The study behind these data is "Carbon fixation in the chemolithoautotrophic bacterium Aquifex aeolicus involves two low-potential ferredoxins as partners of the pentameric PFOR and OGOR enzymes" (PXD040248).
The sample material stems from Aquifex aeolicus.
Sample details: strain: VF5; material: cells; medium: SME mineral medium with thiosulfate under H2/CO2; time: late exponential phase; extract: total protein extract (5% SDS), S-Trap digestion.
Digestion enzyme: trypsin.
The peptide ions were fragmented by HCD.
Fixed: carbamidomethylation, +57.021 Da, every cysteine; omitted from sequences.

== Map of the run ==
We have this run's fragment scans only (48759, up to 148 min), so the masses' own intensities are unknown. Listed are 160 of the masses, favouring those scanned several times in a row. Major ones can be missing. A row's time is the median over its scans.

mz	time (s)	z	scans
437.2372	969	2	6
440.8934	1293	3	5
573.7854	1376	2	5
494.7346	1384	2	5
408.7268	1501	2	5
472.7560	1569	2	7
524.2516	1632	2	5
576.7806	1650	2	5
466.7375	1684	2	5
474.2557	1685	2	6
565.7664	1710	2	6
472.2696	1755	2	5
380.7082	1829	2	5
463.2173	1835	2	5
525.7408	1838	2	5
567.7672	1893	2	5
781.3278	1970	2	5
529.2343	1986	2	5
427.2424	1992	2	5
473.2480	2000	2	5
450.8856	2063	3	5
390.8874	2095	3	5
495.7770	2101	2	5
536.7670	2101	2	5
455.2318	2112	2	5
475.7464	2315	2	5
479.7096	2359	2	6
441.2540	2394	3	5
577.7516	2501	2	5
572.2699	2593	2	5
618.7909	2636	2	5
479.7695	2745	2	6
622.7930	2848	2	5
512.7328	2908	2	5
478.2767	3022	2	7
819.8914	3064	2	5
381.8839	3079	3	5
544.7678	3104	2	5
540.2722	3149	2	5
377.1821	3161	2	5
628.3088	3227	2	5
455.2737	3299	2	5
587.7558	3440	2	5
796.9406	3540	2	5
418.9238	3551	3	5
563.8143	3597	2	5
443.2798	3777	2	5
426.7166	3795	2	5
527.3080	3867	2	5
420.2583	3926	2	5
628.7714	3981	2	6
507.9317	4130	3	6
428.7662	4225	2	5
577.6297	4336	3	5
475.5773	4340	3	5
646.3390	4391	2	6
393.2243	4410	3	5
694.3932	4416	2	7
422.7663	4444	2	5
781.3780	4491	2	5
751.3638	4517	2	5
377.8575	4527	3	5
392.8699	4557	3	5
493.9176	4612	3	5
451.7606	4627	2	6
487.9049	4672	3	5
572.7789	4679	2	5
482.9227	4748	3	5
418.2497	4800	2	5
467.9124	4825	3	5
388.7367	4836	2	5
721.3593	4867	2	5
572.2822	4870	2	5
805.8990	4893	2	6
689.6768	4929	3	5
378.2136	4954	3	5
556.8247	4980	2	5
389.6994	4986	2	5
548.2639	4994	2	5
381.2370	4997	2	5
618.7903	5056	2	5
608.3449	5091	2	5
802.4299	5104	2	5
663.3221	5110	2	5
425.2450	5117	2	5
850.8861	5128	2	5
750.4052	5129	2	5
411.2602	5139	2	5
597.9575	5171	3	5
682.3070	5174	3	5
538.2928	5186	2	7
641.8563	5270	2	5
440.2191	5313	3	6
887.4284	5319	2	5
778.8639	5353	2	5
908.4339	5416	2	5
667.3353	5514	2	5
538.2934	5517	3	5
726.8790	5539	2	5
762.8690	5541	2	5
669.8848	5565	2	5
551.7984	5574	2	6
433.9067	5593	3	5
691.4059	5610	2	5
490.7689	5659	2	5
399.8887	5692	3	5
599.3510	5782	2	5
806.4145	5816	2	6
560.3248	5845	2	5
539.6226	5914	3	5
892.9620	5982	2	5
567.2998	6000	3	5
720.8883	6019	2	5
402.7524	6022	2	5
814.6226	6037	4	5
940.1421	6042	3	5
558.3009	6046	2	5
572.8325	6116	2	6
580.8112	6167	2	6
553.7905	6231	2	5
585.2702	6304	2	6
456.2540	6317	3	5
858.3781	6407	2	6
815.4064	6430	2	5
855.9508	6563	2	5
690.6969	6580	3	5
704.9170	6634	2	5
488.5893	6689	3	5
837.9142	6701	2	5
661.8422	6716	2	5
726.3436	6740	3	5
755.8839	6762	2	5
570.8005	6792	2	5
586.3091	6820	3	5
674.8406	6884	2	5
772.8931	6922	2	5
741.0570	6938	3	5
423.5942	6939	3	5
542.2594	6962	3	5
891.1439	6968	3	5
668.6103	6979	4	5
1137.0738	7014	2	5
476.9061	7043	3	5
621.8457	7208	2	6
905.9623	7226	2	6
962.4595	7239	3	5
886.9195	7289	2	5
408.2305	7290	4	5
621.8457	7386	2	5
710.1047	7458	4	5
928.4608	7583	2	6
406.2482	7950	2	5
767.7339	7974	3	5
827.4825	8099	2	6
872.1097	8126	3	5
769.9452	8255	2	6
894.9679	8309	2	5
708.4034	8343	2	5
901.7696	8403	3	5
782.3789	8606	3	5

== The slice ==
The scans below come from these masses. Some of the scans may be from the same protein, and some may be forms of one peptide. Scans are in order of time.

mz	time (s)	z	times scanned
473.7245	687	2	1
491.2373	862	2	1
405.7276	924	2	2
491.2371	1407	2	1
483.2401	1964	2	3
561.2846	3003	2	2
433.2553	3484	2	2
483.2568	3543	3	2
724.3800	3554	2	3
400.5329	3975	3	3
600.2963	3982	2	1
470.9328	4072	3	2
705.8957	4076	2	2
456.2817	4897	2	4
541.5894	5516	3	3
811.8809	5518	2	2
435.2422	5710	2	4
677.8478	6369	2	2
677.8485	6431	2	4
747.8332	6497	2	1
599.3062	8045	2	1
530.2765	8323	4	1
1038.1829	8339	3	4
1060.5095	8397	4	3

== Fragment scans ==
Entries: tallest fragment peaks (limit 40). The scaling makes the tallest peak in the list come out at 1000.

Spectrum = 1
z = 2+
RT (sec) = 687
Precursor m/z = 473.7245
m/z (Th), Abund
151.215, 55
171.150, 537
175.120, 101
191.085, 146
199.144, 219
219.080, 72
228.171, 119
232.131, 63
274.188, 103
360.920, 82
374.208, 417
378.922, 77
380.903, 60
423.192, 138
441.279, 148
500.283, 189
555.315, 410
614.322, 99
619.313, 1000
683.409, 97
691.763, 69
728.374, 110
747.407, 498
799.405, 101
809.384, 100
Candidate: M[+15.9949]ANNPEVR
How sure: 0.99
Annotation:
* 175.12 = y1
* 191.09 = a2
* 219.08 = b2
* 274.19 = y2
* 500.28 = y4
* 614.32 = y5
* 728.37 = y6
* 799.41 = y7

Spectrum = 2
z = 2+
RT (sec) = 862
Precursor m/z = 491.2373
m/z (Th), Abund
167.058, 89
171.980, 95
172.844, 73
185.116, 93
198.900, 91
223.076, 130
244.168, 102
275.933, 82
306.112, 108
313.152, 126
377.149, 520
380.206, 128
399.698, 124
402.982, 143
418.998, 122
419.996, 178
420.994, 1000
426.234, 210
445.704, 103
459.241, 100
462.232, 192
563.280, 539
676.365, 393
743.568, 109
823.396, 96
Candidate: ASM[+15.9949]LTASER
How sure: 0.99
Annotation:
* 306.11 = b3
* 459.24 = precursor-CH4SO++
* 462.23 = y4
* 563.28 = y5
* 676.37 = y6
* 823.40 = y7

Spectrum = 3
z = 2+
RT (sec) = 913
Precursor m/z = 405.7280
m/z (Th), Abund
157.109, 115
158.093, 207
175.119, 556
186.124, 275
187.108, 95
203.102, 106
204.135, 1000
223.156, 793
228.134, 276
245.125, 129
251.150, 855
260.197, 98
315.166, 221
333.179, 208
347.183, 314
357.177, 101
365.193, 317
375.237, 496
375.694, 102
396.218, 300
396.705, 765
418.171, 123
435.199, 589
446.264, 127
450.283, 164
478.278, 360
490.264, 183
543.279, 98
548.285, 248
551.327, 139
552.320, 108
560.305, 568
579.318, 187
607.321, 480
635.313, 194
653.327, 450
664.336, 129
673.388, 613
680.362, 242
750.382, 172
Candidate: HLNLEGK
How sure: 0.99
Annotation:
* 186.12 = y2-H2O
* 187.11 = y2-NH3
* 204.14 = y2
* 223.16 = a2
* 228.13 = internal LN
* 251.15 = b2
* 315.17 = y3-H2O
* 333.18 = y3
* 347.18 = b3-H2O
* 357.18 = internal NLE
* 365.19 = b3
* 446.26 = y4
* 450.28 = a4
* 478.28 = b4
* 543.28 = y5-NH3
* 560.31 = y5
* 607.32 = b5
* 664.34 = b6
* 673.39 = y6

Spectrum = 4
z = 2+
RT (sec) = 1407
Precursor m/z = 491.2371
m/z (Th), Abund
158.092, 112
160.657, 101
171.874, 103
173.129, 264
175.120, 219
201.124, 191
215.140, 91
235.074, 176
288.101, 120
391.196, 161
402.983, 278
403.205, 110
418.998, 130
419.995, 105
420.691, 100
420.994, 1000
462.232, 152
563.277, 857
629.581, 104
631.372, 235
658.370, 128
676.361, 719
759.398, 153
Same precursor as scan 2, but 9 min later. Shared peaks include scan 2's y4, y5 and y6.
Candidate: ASM[+15.9949]LTASER
How sure: 0.99
Annotation:
* 158.09 = y1-NH3
* 175.12 = y1
* 215.14 = internal LT
* 235.07 = internal SM[+15.9949]
* 288.10 = b3-H2O
* 391.20 = y3
* 462.23 = y4
* 563.28 = y5
* 676.36 = y6
* 759.40 = y7-CH4SO

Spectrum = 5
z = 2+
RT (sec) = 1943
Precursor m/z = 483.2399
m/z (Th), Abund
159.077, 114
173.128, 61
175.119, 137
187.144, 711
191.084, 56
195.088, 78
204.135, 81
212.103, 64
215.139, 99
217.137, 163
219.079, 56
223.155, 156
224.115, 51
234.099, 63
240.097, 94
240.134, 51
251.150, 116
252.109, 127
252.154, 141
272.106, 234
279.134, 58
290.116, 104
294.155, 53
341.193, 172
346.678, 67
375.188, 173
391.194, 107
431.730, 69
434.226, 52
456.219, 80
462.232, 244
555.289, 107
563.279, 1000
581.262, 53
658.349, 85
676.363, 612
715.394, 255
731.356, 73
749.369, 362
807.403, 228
Compared with scan 4, the neutral mass is about 15.99 Da lighter. The peaks in common include scan 4's y1, y3, y4, y5 and y6.
Candidate: ASMLTASER
How sure: 0.99
Annotation:
* 159.08 = b2
* 175.12 = y1
* 187.14 = internal LT-CO
* 191.08 = internal SM-CO
* 215.14 = internal LT
* 219.08 = internal SM
* 272.11 = b3-H2O
* 290.12 = b3
* 391.19 = y3
* 462.23 = y4
* 563.28 = y5
* 658.35 = y6-H2O
* 676.36 = y6
* 807.40 = y7

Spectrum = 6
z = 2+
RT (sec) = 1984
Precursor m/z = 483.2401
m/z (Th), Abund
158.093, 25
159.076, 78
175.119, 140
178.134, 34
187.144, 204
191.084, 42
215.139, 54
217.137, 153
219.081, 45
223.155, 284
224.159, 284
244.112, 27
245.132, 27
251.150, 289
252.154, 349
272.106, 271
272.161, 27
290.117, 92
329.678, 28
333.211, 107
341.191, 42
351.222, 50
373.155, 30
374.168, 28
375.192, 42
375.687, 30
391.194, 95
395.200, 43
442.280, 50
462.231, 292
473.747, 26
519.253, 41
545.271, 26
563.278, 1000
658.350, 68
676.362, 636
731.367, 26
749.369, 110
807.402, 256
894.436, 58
Same precursor as scan 5. Shared peaks include scan 5's b2, b3, y1, y3, y4, y5, y6 and y7.
Candidate: ASMLTASER
How sure: 0.99
Annotation:
* 158.09 = y1-NH3
* 159.08 = b2
* 175.12 = y1
* 187.14 = internal LT-CO
* 191.08 = internal SM-CO
* 215.14 = internal LT
* 217.14 = internal ML-CO
* 219.08 = internal SM
* 245.13 = internal ML
* 272.11 = b3-H2O
* 290.12 = b3
* 329.68 = y6-H2O++
* 374.17 = y3-NH3
* 391.19 = y3
* 395.20 = y7-H2O++
* 462.23 = y4
* 545.27 = y5-H2O
* 563.28 = y5
* 658.35 = y6-H2O
* 676.36 = y6
* 807.40 = y7
* 894.44 = y8

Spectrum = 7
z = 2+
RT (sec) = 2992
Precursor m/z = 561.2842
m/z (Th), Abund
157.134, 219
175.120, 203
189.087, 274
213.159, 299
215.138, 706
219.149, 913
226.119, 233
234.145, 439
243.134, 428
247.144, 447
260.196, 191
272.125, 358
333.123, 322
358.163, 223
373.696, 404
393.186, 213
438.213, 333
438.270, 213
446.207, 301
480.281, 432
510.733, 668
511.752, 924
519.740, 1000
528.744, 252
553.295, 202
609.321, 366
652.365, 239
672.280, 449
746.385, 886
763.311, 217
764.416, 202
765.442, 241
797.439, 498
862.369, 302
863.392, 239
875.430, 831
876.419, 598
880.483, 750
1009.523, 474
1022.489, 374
Candidate: VFEHEYGIK
How sure: 0.99
Annotation:
* 219.15 = a2
* 247.14 = b2
* 260.20 = y2
* 373.70 = y6++
* 438.21 = y7++
* 480.28 = y4
* 511.75 = y8++
* 609.32 = y5
* 746.39 = y6
* 862.37 = b7
* 875.43 = y7
* 1022.49 = y8

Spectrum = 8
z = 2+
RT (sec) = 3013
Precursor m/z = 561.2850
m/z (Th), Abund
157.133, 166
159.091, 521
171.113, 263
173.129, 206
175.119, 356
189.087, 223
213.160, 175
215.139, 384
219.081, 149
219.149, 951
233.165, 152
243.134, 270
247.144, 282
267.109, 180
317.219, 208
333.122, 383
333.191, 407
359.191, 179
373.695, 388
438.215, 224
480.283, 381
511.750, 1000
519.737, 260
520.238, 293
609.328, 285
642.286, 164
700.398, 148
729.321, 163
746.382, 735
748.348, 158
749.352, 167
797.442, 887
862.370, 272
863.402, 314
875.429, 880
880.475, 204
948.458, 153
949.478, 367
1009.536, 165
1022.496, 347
The same precursor as scan 7 and at about the same time. The peaks in common include scan 7's y4, y5, y6, y6++, y7, y7++, y8 and y8++.
Candidate: VFEHEYGIK
How sure: 0.99
Annotation:
* 171.11 = internal GI
* 219.15 = a2
* 247.14 = b2
* 267.11 = internal EH
* 317.22 = y3
* 373.70 = y6++
* 438.22 = y7++
* 480.28 = y4
* 511.75 = y8++
* 609.33 = y5
* 642.29 = b5
* 746.38 = y6
* 862.37 = b7
* 875.43 = y7
* 1022.50 = y8

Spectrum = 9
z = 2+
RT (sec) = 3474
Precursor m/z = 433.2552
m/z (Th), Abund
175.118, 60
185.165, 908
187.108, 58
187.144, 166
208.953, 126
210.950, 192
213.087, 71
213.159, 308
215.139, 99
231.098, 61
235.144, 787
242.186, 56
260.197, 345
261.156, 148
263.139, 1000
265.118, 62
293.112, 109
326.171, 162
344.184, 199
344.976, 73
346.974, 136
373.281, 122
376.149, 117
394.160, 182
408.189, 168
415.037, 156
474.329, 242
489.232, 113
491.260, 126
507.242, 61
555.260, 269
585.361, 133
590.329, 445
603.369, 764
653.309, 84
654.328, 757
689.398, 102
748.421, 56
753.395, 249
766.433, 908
Candidate: VYETILK
How sure: 0.99
Annotation:
* 187.14 = internal TI-CO
* 213.09 = internal ET-H2O
* 215.14 = internal TI
* 231.10 = internal ET
* 235.14 = a2
* 242.19 = y2-H2O
* 260.20 = y2
* 263.14 = b2
* 265.12 = internal YE-CO
* 293.11 = internal YE
* 326.17 = internal ETI-H2O
* 344.18 = internal ETI
* 373.28 = y3
* 376.15 = internal YET-H2O
* 394.16 = internal YET
* 474.33 = y4
* 507.24 = internal YETI
* 585.36 = y5-H2O
* 603.37 = y5
* 748.42 = y6-H2O
* 766.43 = y6

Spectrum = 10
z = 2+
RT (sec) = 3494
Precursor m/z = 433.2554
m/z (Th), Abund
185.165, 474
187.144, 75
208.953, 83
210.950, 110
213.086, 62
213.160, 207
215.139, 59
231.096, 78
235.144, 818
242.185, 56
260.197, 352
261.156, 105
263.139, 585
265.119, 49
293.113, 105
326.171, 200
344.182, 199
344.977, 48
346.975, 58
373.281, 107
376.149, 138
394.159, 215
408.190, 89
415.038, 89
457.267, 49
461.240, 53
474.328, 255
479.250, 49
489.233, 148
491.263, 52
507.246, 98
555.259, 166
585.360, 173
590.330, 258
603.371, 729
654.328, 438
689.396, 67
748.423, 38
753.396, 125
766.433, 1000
Same precursor as scan 9 and at about the same time. The peaks in common include that scan's b2, y2, y3, y4, y5 and y6.
Candidate: VYETILK
How sure: 0.99
Annotation:
* 187.14 = internal TI-CO
* 213.09 = internal ET-H2O
* 215.14 = internal TI
* 231.10 = internal ET
* 235.14 = a2
* 242.19 = y2-H2O
* 260.20 = y2
* 263.14 = b2
* 265.12 = internal YE-CO
* 293.11 = internal YE
* 326.17 = internal ETI-H2O
* 344.18 = internal ETI
* 373.28 = y3
* 376.15 = internal YET-H2O
* 394.16 = internal YET
* 457.27 = internal ETIL
* 474.33 = y4
* 507.25 = internal YETI
* 585.36 = y5-H2O
* 603.37 = y5
* 748.42 = y6-H2O
* 766.43 = y6

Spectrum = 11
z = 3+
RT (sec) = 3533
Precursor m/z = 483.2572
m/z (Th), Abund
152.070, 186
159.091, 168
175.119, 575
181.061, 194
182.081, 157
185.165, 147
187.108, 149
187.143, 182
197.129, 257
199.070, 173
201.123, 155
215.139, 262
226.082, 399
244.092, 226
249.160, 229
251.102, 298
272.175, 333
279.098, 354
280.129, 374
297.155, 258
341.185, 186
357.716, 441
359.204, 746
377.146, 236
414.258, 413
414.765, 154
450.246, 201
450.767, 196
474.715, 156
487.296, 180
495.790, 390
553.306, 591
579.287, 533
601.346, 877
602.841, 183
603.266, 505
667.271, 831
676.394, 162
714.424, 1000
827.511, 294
Candidate: ENVDYIINKPSR
How sure: 0.99
Annotation:
* 175.12 = y1
* 226.08 = b2-H2O
* 244.09 = b2
* 251.10 = internal DY-CO
* 279.10 = internal DY
* 357.72 = y6++
* 359.20 = y3
* 414.26 = y7++
* 487.30 = y4
* 495.79 = y8++
* 553.31 = y9++
* 601.35 = y5
* 602.84 = y10++
* 714.42 = y6
* 827.51 = y7

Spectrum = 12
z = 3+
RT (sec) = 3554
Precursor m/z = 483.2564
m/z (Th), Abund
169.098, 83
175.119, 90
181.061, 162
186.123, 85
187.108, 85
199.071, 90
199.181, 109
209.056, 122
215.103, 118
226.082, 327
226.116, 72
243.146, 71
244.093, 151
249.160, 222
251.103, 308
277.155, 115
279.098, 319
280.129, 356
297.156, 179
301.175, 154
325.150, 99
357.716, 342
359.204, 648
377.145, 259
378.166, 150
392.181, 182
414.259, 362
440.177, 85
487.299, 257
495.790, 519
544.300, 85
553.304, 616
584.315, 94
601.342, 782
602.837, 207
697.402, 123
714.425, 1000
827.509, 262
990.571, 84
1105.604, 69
Same precursor as scan 11 and at about the same time. Recurring here: scan 11's y5, y6, y6++, y7, y7++, y8++, y9++ and y10++.
Candidate: ENVDYIINKPSR
How sure: 0.99
Annotation:
* 175.12 = y1
* 187.11 = internal VD-CO
* 215.10 = internal VD
* 226.08 = b2-H2O
* 243.15 = internal NK
* 244.09 = b2
* 249.16 = internal YI-CO
* 251.10 = internal DY-CO
* 277.16 = internal YI
* 279.10 = internal DY
* 301.18 = y5++
* 325.15 = b3-H2O
* 357.72 = y6++
* 359.20 = y3
* 378.17 = internal VDY
* 392.18 = internal DYI
* 414.26 = y7++
* 440.18 = b4-H2O
* 487.30 = y4
* 495.79 = y8++
* 544.30 = y9-H2O++
* 553.30 = y9++
* 584.32 = y5-NH3
* 601.34 = y5
* 602.84 = y10++
* 697.40 = y6-NH3
* 714.43 = y6
* 827.51 = y7
* 990.57 = y8
* 1105.60 = y9

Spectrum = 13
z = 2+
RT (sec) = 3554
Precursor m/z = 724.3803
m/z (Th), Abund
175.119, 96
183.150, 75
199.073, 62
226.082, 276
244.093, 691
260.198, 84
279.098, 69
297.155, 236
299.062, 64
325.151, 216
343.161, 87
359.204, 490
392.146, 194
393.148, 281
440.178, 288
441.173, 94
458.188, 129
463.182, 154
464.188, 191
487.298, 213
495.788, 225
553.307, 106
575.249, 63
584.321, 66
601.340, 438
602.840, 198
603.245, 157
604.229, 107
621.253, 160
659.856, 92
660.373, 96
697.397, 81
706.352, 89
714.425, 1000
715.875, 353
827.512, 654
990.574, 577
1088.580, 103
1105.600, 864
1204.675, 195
Same neutral mass as scan 12, in a different charge state and at about the same time. Recurring here: that scan's y5, y6, y7, y8, y8++, y9, y9++ and y10++.
Candidate: ENVDYIINKPSR
How sure: 0.99
Annotation:
* 175.12 = y1
* 226.08 = b2-H2O
* 244.09 = b2
* 279.10 = internal DY
* 325.15 = b3-H2O
* 343.16 = b3
* 359.20 = y3
* 440.18 = b4-H2O
* 458.19 = b4
* 487.30 = y4
* 495.79 = y8++
* 553.31 = y9++
* 601.34 = y5
* 602.84 = y10++
* 603.25 = b5-H2O
* 604.23 = b5-NH3
* 621.25 = b5
* 659.86 = y11++
* 697.40 = y6-NH3
* 714.43 = y6
* 827.51 = y7
* 990.57 = y8
* 1088.58 = y9-NH3
* 1105.60 = y9
* 1204.68 = y10

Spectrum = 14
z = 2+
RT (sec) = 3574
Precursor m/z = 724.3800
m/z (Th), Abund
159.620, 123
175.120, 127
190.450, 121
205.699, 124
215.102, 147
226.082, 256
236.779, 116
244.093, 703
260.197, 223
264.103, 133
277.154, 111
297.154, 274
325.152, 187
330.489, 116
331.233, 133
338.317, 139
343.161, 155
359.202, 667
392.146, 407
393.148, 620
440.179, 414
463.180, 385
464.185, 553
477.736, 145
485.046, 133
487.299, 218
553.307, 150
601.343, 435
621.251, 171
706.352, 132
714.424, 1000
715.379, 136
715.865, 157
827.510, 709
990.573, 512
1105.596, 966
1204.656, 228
Same precursor as scan 13 and at about the same time. Shared peaks include scan 13's y4, y5, y6, y7, y8, y9, y9++ and y10.
Candidate: ENVDYIINKPSR
How sure: 0.99
Annotation:
* 175.12 = y1
* 215.10 = internal VD
* 226.08 = b2-H2O
* 244.09 = b2
* 277.15 = internal YI
* 325.15 = b3-H2O
* 343.16 = b3
* 359.20 = y3
* 440.18 = b4-H2O
* 487.30 = y4
* 553.31 = y9++
* 601.34 = y5
* 621.25 = b5
* 714.42 = y6
* 715.38 = precursor-H2O++
* 715.87 = precursor-NH3++
* 827.51 = y7
* 990.57 = y8
* 1105.60 = y9
* 1204.66 = y10

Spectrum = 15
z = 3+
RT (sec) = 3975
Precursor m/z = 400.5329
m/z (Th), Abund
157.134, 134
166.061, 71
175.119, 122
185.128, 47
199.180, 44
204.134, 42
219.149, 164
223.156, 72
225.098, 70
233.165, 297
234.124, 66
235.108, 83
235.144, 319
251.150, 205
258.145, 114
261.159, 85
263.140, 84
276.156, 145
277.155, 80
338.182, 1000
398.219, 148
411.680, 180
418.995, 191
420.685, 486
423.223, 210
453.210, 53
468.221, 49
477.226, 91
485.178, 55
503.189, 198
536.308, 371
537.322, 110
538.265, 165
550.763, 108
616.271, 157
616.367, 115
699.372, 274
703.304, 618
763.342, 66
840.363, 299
Candidate: VFLHSYDYR
How sure: 0.99
Annotation:
* 175.12 = y1
* 219.15 = a2
* 223.16 = internal LH-CO
* 225.10 = internal HS
* 233.17 = internal FL-CO
* 251.15 = internal LH
* 261.16 = internal FL
* 338.18 = y2
* 398.22 = internal FLH
* 411.68 = y6-H2O++
* 420.69 = y6++
* 453.21 = y3
* 468.22 = y7-H2O++
* 477.23 = y7++
* 503.19 = internal HSYD
* 550.76 = y8++
* 616.27 = y4
* 703.30 = y5
* 840.36 = y6

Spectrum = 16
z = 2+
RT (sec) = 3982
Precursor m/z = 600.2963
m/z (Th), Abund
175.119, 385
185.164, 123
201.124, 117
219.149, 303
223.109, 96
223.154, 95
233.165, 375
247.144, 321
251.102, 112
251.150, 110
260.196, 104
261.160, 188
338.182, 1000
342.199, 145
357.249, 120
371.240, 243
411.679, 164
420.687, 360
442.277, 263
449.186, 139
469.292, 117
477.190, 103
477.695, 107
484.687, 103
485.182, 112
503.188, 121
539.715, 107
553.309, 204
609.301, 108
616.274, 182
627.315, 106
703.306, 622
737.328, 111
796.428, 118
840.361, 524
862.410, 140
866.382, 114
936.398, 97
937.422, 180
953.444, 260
The same neutral mass as scan 15, in a different charge state and at about the same time. Shared peaks include that scan's y1, y2, y4, y5, y6 and y6++.
Candidate: VFLHSYDYR
How sure: 0.99
Annotation:
* 175.12 = y1
* 219.15 = a2
* 223.11 = internal SY-CO
* 223.15 = internal LH-CO
* 233.17 = internal FL-CO
* 247.14 = b2
* 251.10 = internal SY
* 251.15 = internal LH
* 261.16 = internal FL
* 338.18 = y2
* 411.68 = y6-H2O++
* 420.69 = y6++
* 503.19 = internal HSYD
* 616.27 = y4
* 703.31 = y5
* 840.36 = y6
* 862.41 = b7
* 953.44 = y7

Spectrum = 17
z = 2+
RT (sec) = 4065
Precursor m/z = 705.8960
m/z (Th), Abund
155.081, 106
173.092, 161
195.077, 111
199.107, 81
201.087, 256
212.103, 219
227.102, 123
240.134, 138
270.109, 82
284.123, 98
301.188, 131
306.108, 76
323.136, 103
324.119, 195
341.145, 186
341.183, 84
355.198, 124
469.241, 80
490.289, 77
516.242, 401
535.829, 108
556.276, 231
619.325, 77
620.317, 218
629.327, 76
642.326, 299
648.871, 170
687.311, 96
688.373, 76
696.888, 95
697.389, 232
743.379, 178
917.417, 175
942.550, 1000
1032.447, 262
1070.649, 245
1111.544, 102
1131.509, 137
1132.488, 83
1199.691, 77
Candidate: NPEKPLLEETLK
How sure: 0.99
Annotation:
* 195.08 = b2-NH3
* 199.11 = internal PE-CO
* 212.10 = b2
* 227.10 = internal PE
* 323.14 = b3-H2O
* 324.12 = b3-NH3
* 341.15 = b3
* 355.20 = internal PEK
* 469.24 = b4
* 490.29 = y4
* 535.83 = y9++
* 619.33 = y5
* 648.87 = y11++
* 696.89 = precursor-H2O++
* 697.39 = precursor-NH3++
* 942.55 = y8
* 1070.65 = y9
* 1199.69 = y10
Probably mixed in: ATEPGDVTPPM[+15.9949]PGK/2 at m/z 706.84, with b2 173.09, y3 301.19, y6 642.33, y7 743.38, y11 1111.54

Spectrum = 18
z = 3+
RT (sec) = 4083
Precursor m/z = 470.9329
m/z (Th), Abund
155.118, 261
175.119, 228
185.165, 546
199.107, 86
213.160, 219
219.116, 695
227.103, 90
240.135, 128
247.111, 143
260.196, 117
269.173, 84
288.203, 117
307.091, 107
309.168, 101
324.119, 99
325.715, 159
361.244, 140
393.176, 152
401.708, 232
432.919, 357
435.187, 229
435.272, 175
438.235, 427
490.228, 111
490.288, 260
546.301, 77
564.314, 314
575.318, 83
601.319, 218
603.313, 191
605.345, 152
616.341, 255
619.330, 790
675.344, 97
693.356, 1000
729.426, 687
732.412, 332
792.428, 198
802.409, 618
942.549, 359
Same neutral mass as scan 17, at another charge and at about the same time. Recurring here: scan 17's y4, y5 and y8.
Candidate: NPEKPLLEETLK
How sure: 0.99
Annotation:
* 260.20 = y2
* 324.12 = b3-NH3
* 361.24 = y3
* 432.92 = y11+++
* 490.29 = y4
* 601.32 = y5-H2O
* 619.33 = y5
* 732.41 = y6
* 942.55 = y8

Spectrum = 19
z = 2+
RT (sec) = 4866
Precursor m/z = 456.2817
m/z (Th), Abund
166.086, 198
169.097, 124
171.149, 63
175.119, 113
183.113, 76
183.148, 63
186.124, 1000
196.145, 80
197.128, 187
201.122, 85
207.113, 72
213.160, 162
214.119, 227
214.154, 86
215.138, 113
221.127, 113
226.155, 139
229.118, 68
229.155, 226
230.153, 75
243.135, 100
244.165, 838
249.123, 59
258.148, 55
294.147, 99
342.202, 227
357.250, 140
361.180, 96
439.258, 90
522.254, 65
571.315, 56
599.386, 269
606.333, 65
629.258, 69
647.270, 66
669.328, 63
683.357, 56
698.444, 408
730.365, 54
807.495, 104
Candidate: NVVLEIPK
How sure: 0.99
Annotation:
* 186.12 = a2
* 213.16 = internal VL
* 214.12 = b2
* 215.14 = internal LE-CO
* 226.16 = y2-H2O
* 243.14 = internal LE
* 244.17 = y2
* 342.20 = internal VLE
* 357.25 = y3
* 698.44 = y6

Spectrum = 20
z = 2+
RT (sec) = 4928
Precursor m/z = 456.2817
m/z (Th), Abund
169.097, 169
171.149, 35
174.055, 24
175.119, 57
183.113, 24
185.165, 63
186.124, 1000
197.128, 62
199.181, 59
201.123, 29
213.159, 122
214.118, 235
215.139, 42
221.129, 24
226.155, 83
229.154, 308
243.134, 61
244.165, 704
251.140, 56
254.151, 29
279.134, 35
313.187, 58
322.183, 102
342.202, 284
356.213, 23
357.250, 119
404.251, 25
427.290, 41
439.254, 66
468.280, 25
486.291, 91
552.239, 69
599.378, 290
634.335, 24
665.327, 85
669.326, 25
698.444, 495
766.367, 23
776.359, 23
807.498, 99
The same precursor as scan 19. Recurring here: that scan's b2, y2, y3 and y6.
Candidate: NVVLEIPK
How sure: 0.99
Annotation:
* 185.17 = internal VL-CO
* 186.12 = a2
* 213.16 = internal VL
* 214.12 = b2
* 215.14 = internal LE-CO
* 226.16 = y2-H2O
* 243.13 = internal LE
* 244.17 = y2
* 313.19 = b3
* 342.20 = internal VLE
* 357.25 = y3
* 468.28 = y4-H2O
* 486.29 = y4
* 599.38 = y5
* 698.44 = y6

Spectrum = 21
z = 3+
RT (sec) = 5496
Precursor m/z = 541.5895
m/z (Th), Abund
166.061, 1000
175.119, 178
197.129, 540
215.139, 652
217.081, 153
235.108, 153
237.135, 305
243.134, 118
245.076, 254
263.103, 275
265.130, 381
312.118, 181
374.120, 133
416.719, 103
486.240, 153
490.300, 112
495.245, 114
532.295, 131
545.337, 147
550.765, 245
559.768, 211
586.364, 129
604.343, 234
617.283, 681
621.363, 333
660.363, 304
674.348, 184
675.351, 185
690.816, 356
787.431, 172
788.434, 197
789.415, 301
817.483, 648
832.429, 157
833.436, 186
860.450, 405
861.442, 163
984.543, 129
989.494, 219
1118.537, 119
Candidate: ELFDEEAEDELRK
How sure: 0.99
Annotation:
* 215.14 = a2
* 243.13 = b2
* 374.12 = internal DEE
* 486.24 = y8-H2O++
* 495.25 = y8++
* 545.34 = y4
* 550.77 = y9-H2O++
* 559.77 = y9++
* 617.28 = y10++
* 660.36 = y5
* 690.82 = y11++
* 789.42 = y6
* 860.45 = y7
* 989.49 = y8
* 1118.54 = y9
Probably mixed in: KPGVYELPMNTTLR/3 at m/z 540.29, with y1 175.12, y4 490.30, y5 604.34, b6 674.35, b7 787.43, y7 832.43

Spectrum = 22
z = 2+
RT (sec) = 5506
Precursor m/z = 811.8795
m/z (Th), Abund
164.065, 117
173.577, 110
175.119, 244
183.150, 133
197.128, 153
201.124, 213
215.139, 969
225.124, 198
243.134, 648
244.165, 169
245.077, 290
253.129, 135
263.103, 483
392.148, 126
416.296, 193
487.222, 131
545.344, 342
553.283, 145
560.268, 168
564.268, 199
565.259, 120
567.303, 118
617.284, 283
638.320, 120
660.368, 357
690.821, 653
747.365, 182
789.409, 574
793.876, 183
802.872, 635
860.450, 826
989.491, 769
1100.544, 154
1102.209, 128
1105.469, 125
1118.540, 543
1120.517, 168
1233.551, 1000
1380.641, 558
Same neutral mass as scan 21, in a different charge state and at about the same time. Recurring here: that scan's y4, y5, y6, y7, y8, y9, y10++ and y11++.
Candidate: ELFDEEAEDELRK
How sure: 0.99
Annotation:
* 215.14 = a2
* 225.12 = b2-H2O
* 243.13 = b2
* 245.08 = internal DE
* 263.10 = internal FD
* 392.15 = internal FDE
* 416.30 = y3
* 487.22 = b4-H2O
* 545.34 = y4
* 617.28 = y10++
* 660.37 = y5
* 690.82 = y11++
* 747.37 = y12++
* 789.41 = y6
* 802.87 = precursor-H2O++
* 860.45 = y7
* 989.49 = y8
* 1100.54 = y9-H2O
* 1118.54 = y9
* 1233.55 = y10
* 1380.64 = y11

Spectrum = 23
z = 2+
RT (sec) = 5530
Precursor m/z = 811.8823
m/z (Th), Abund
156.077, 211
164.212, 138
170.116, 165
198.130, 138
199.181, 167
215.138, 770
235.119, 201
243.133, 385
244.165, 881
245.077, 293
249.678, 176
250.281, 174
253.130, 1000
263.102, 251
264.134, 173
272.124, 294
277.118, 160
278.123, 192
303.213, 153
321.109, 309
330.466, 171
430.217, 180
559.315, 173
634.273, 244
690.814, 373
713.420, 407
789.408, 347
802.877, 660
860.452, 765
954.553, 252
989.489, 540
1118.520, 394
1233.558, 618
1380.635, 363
The same neutral mass as scan 21, at another charge. Recurring here: scan 21's b2, y6, y7, y8, y9 and y11++.
Candidate: ELFDEEAEDELRK
How sure: 0.98
Annotation:
* 215.14 = a2
* 243.13 = b2
* 245.08 = internal DE
* 263.10 = internal FD
* 303.21 = y2
* 634.27 = b5
* 690.81 = y11++
* 789.41 = y6
* 802.88 = precursor-H2O++
* 860.45 = y7
* 989.49 = y8
* 1118.52 = y9
* 1233.56 = y10
* 1380.64 = y11

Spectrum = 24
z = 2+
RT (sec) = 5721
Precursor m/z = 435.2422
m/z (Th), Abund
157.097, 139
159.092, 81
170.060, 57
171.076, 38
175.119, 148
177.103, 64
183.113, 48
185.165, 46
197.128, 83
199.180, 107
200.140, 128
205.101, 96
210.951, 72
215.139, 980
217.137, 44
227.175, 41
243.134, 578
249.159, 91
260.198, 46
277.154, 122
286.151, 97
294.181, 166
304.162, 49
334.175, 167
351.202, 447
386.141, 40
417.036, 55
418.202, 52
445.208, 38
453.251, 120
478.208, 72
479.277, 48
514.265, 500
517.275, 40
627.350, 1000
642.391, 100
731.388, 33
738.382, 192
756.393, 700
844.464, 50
Candidate: LELYGFK
How sure: 0.99
Annotation:
* 215.14 = a2
* 243.13 = b2
* 277.15 = y2-NH3
* 294.18 = y2
* 334.18 = y3-NH3
* 351.20 = y3
* 514.27 = y4
* 627.35 = y5
* 738.38 = y6-H2O
* 756.39 = y6

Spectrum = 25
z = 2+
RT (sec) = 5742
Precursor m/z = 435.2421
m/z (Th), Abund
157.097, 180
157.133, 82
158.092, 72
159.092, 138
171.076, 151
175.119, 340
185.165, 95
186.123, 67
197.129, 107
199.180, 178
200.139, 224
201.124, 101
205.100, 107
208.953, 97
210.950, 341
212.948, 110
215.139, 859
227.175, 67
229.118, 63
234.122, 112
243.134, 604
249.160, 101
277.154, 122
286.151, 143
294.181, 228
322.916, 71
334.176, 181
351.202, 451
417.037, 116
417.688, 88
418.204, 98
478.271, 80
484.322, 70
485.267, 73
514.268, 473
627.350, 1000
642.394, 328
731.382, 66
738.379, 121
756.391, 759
The same precursor as scan 24 and at about the same time. Shared peaks include that scan's b2, y2, y3, y4, y5 and y6.
Candidate: LELYGFK
How sure: 0.99
Annotation:
* 215.14 = a2
* 243.13 = b2
* 277.15 = y2-NH3
* 294.18 = y2
* 334.18 = y3-NH3
* 351.20 = y3
* 514.27 = y4
* 627.35 = y5
* 738.38 = y6-H2O
* 756.39 = y6

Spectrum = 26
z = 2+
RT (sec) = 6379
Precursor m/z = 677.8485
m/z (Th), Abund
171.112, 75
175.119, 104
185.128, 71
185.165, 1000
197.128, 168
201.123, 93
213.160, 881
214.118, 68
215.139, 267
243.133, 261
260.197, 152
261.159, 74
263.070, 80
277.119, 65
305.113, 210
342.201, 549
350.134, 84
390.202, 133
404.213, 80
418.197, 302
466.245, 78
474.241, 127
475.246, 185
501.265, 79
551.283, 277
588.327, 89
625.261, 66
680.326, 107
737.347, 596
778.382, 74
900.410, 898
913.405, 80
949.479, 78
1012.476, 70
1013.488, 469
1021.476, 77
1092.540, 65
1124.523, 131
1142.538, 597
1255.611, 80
Candidate: VLEIYGEFQEK
How sure: 0.99
Annotation:
* 185.17 = a2
* 213.16 = b2
* 215.14 = internal LE-CO
* 243.13 = internal LE
* 277.12 = internal EF
* 342.20 = b3
* 350.13 = internal YGE
* 404.21 = y3
* 551.28 = y4
* 680.33 = y5
* 737.35 = y6
* 900.41 = y7
* 1013.49 = y8
* 1124.52 = y9-H2O
* 1142.54 = y9
* 1255.61 = y10

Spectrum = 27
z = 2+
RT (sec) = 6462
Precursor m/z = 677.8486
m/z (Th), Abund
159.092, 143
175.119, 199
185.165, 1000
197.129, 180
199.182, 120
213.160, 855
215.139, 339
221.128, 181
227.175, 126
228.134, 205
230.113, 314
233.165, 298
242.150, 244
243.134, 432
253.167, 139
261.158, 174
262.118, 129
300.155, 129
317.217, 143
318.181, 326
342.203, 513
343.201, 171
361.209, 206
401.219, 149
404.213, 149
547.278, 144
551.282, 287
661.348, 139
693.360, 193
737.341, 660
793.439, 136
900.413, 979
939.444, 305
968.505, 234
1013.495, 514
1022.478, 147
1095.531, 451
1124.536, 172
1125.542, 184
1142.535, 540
Same precursor as scan 26. The peaks in common include scan 26's b2, b3, y3, y4, y6, y7, y8 and y9.
Candidate: VLEIYGEFQEK
How sure: 0.99
Annotation:
* 185.17 = a2
* 213.16 = b2
* 215.14 = internal LE-CO
* 243.13 = internal LE
* 342.20 = b3
* 404.21 = y3
* 551.28 = y4
* 737.34 = y6
* 900.41 = y7
* 1013.50 = y8
* 1124.54 = y9-H2O
* 1125.54 = y9-H2O 13C
* 1142.54 = y9

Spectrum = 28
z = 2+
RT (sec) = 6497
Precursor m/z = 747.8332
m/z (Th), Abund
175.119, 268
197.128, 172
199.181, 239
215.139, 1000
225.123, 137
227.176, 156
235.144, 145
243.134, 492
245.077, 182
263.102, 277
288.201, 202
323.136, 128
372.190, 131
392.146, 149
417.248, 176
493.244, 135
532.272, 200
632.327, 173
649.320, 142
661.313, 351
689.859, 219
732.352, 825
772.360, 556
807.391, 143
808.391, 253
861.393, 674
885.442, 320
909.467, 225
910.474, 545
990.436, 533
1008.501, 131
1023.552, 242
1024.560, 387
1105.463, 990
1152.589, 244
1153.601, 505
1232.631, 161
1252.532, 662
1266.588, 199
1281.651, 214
Compared with scan 22, the neutral mass is about 128.09 Da lighter. The peaks in common include that scan's b2. Moved by the same mass: scan 22's y3 to 288.20 (y2 here), y4 to 417.25 (y3 here), y5 to 532.27 (y4 here), y6 to 661.31 (y5 here), y7 to 732.35 (y6 here).
Candidate: ELFDEEAEDELR
How sure: 0.99
Annotation:
* 175.12 = y1
* 215.14 = a2
* 225.12 = b2-H2O
* 243.13 = b2
* 245.08 = internal DE
* 263.10 = internal FD
* 288.20 = y2
* 372.19 = b3-H2O
* 392.15 = internal FDE
* 417.25 = y3
* 532.27 = y4
* 661.31 = y5
* 732.35 = y6
* 861.39 = y7
* 990.44 = y8
* 1105.46 = y9
* 1252.53 = y10

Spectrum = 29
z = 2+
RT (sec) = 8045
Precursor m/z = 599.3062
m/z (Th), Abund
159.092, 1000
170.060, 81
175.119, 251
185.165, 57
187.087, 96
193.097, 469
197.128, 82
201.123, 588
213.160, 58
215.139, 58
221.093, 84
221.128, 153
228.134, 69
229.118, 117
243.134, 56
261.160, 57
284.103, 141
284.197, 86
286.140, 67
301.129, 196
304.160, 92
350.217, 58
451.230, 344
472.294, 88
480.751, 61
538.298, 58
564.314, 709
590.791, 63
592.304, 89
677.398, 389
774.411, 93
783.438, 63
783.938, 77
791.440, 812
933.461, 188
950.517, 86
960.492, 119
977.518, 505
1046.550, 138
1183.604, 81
Candidate: GYWNILFER
How sure: 0.99
Annotation:
* 159.09 = imm. W
* 175.12 = y1
* 193.10 = a2
* 221.09 = b2
* 228.13 = internal NI
* 261.16 = internal LF
* 301.13 = internal WN
* 304.16 = y2
* 451.23 = y3
* 480.75 = y7-NH3++
* 564.31 = y4
* 590.79 = precursor-NH3++
* 677.40 = y5
* 774.41 = y6-NH3
* 791.44 = y6
* 960.49 = y7-NH3
* 977.52 = y7
Probably mixed in: DIGLIVHLSASTDLSPR/3 at m/z 598.66, with b2 229.12, b3 286.14, y9 933.46, y10 1046.55, y11 1183.60

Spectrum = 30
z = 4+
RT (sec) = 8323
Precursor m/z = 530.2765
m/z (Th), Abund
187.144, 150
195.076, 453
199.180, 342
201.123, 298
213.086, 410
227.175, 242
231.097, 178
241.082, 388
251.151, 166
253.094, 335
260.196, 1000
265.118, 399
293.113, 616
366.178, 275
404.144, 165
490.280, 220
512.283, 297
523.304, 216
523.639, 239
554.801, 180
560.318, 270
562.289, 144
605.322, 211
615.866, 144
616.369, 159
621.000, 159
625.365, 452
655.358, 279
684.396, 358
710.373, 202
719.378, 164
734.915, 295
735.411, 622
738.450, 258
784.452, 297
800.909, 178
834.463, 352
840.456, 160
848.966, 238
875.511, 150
Candidate: EEYEVTHLLEHILHDLK
How sure: 0.99
Annotation:
* 199.18 = internal LL-CO
* 201.12 = internal VT
* 227.18 = internal LL
* 231.10 = a2
* 241.08 = b2-H2O
* 251.15 = internal HL
* 253.09 = internal HD
* 260.20 = y2
* 265.12 = internal EY-CO
* 293.11 = internal EY
* 366.18 = internal LHD
* 404.14 = b3-H2O
* 490.28 = y12+++
* 512.28 = y4
* 523.30 = y13+++
* 523.64 = y13+++ 13C
* 615.87 = y10++
* 616.37 = y10++ 13C
* 625.37 = y5
* 684.40 = y11++
* 734.92 = y12++
* 738.45 = y6
* 784.45 = y13++
* 840.46 = y14-NH3++
* 848.97 = y14++
* 875.51 = y7

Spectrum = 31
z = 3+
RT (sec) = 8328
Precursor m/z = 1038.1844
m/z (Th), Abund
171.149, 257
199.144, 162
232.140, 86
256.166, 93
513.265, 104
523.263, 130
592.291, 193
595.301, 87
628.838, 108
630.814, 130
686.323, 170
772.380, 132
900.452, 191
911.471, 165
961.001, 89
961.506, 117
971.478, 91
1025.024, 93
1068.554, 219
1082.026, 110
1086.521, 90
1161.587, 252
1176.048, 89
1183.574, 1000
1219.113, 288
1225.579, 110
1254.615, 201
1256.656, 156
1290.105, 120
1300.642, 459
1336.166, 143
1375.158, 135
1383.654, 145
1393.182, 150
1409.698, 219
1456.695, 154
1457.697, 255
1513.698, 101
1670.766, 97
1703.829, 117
Candidate: VVENAYDWSQVRPEWGLSGNYAFVIGR
How sure: 0.90
Annotation:
* 171.15 = a2
* 199.14 = b2
* 232.14 = y2
* 513.27 = b5
* 911.47 = y16++
* 961.00 = y17++
* 961.51 = y17++ 13C
* 1025.02 = y18++
* 1068.55 = y19++
* 1161.59 = y20++
* 1219.11 = y21++
* 1300.64 = y22++
* 1336.17 = y23++
* 1393.18 = y24++
* 1457.70 = y25++

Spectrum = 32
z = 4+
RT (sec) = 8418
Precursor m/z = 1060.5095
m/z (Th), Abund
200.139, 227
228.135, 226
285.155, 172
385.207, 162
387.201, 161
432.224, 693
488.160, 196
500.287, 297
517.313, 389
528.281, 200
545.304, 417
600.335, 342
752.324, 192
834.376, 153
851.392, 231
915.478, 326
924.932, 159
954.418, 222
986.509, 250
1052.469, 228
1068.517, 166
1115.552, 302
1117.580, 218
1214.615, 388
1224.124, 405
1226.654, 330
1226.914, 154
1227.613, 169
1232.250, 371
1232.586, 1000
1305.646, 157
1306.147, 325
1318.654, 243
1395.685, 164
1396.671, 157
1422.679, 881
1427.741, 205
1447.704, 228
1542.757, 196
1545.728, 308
Candidate: FGINIPENTYFVPGLHNTTTDEVHFYDLEQFPQEVK
How sure: 0.90
Annotation:
* 285.16 = internal GIN
* 432.22 = b4
* 517.31 = a5
* 528.28 = b5-NH3
* 545.30 = b5
* 600.34 = y5
* 752.32 = internal PENTYF
* 986.51 = b9
* 1117.58 = y9
* 1214.62 = y10-H2O
* 1232.25 = y31+++
* 1232.59 = y31+++ 13C
* 1395.69 = b12
* 1422.68 = b25++
* 1542.76 = y12
* 1545.73 = y26++

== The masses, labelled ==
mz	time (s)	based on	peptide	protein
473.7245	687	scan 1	M[+15.9949]ANNPEVR	dabA
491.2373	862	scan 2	ASM[+15.9949]LTASER	dabA
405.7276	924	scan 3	HLNLEGK	dabA
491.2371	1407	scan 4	ASM[+15.9949]LTASER	dabA
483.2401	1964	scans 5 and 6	ASMLTASER	dabA
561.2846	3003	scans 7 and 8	VFEHEYGIK	dabA
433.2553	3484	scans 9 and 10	VYETILK	dabA
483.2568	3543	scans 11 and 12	ENVDYIINKPSR	dabA
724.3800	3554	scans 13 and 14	ENVDYIINKPSR	dabA
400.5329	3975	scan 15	VFLHSYDYR	dabA
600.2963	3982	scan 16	VFLHSYDYR	dabA
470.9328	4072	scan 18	NPEKPLLEETLK	dabA
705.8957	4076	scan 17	NPEKPLLEETLK	dabA
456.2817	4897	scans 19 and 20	NVVLEIPK	dabA
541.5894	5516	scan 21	ELFDEEAEDELRK	dabA
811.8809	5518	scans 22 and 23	ELFDEEAEDELRK	dabA
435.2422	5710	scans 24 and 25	LELYGFK	dabA
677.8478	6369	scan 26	VLEIYGEFQEK	dabA
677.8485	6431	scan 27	VLEIYGEFQEK	dabA
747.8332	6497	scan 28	ELFDEEAEDELR	dabA
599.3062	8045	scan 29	GYWNILFER	dabA
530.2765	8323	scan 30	EEYEVTHLLEHILHDLK	dabA
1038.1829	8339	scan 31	VVENAYDWSQVRPEWGLSGNYAFVIGR	dabA
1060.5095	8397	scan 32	FGINIPENTYFVPGLHNTTTDEVHFYDLEQFPQEVK	dabA

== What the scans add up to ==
- Scans 1, 2, 3, 4, 5, 6, 7, 8, 9, 10, 11, 12, 13, 14, 15, 16, 17, 18, 19, 20, 21, 22, 23, 24, 25, 26, 27, 28, 29, 30, 31 and 32: 17 peptides of Probable inorganic carbon transporter subunit DabA (dabA, O67026). These scans cover residues 394-404, 495-502, 506-522, 565-576, 586-592, 594-614, 626-632, 652-660, 729-736, 743-778, 791-799, 802-814, 818-844 and 850-865 of its 1007 residues.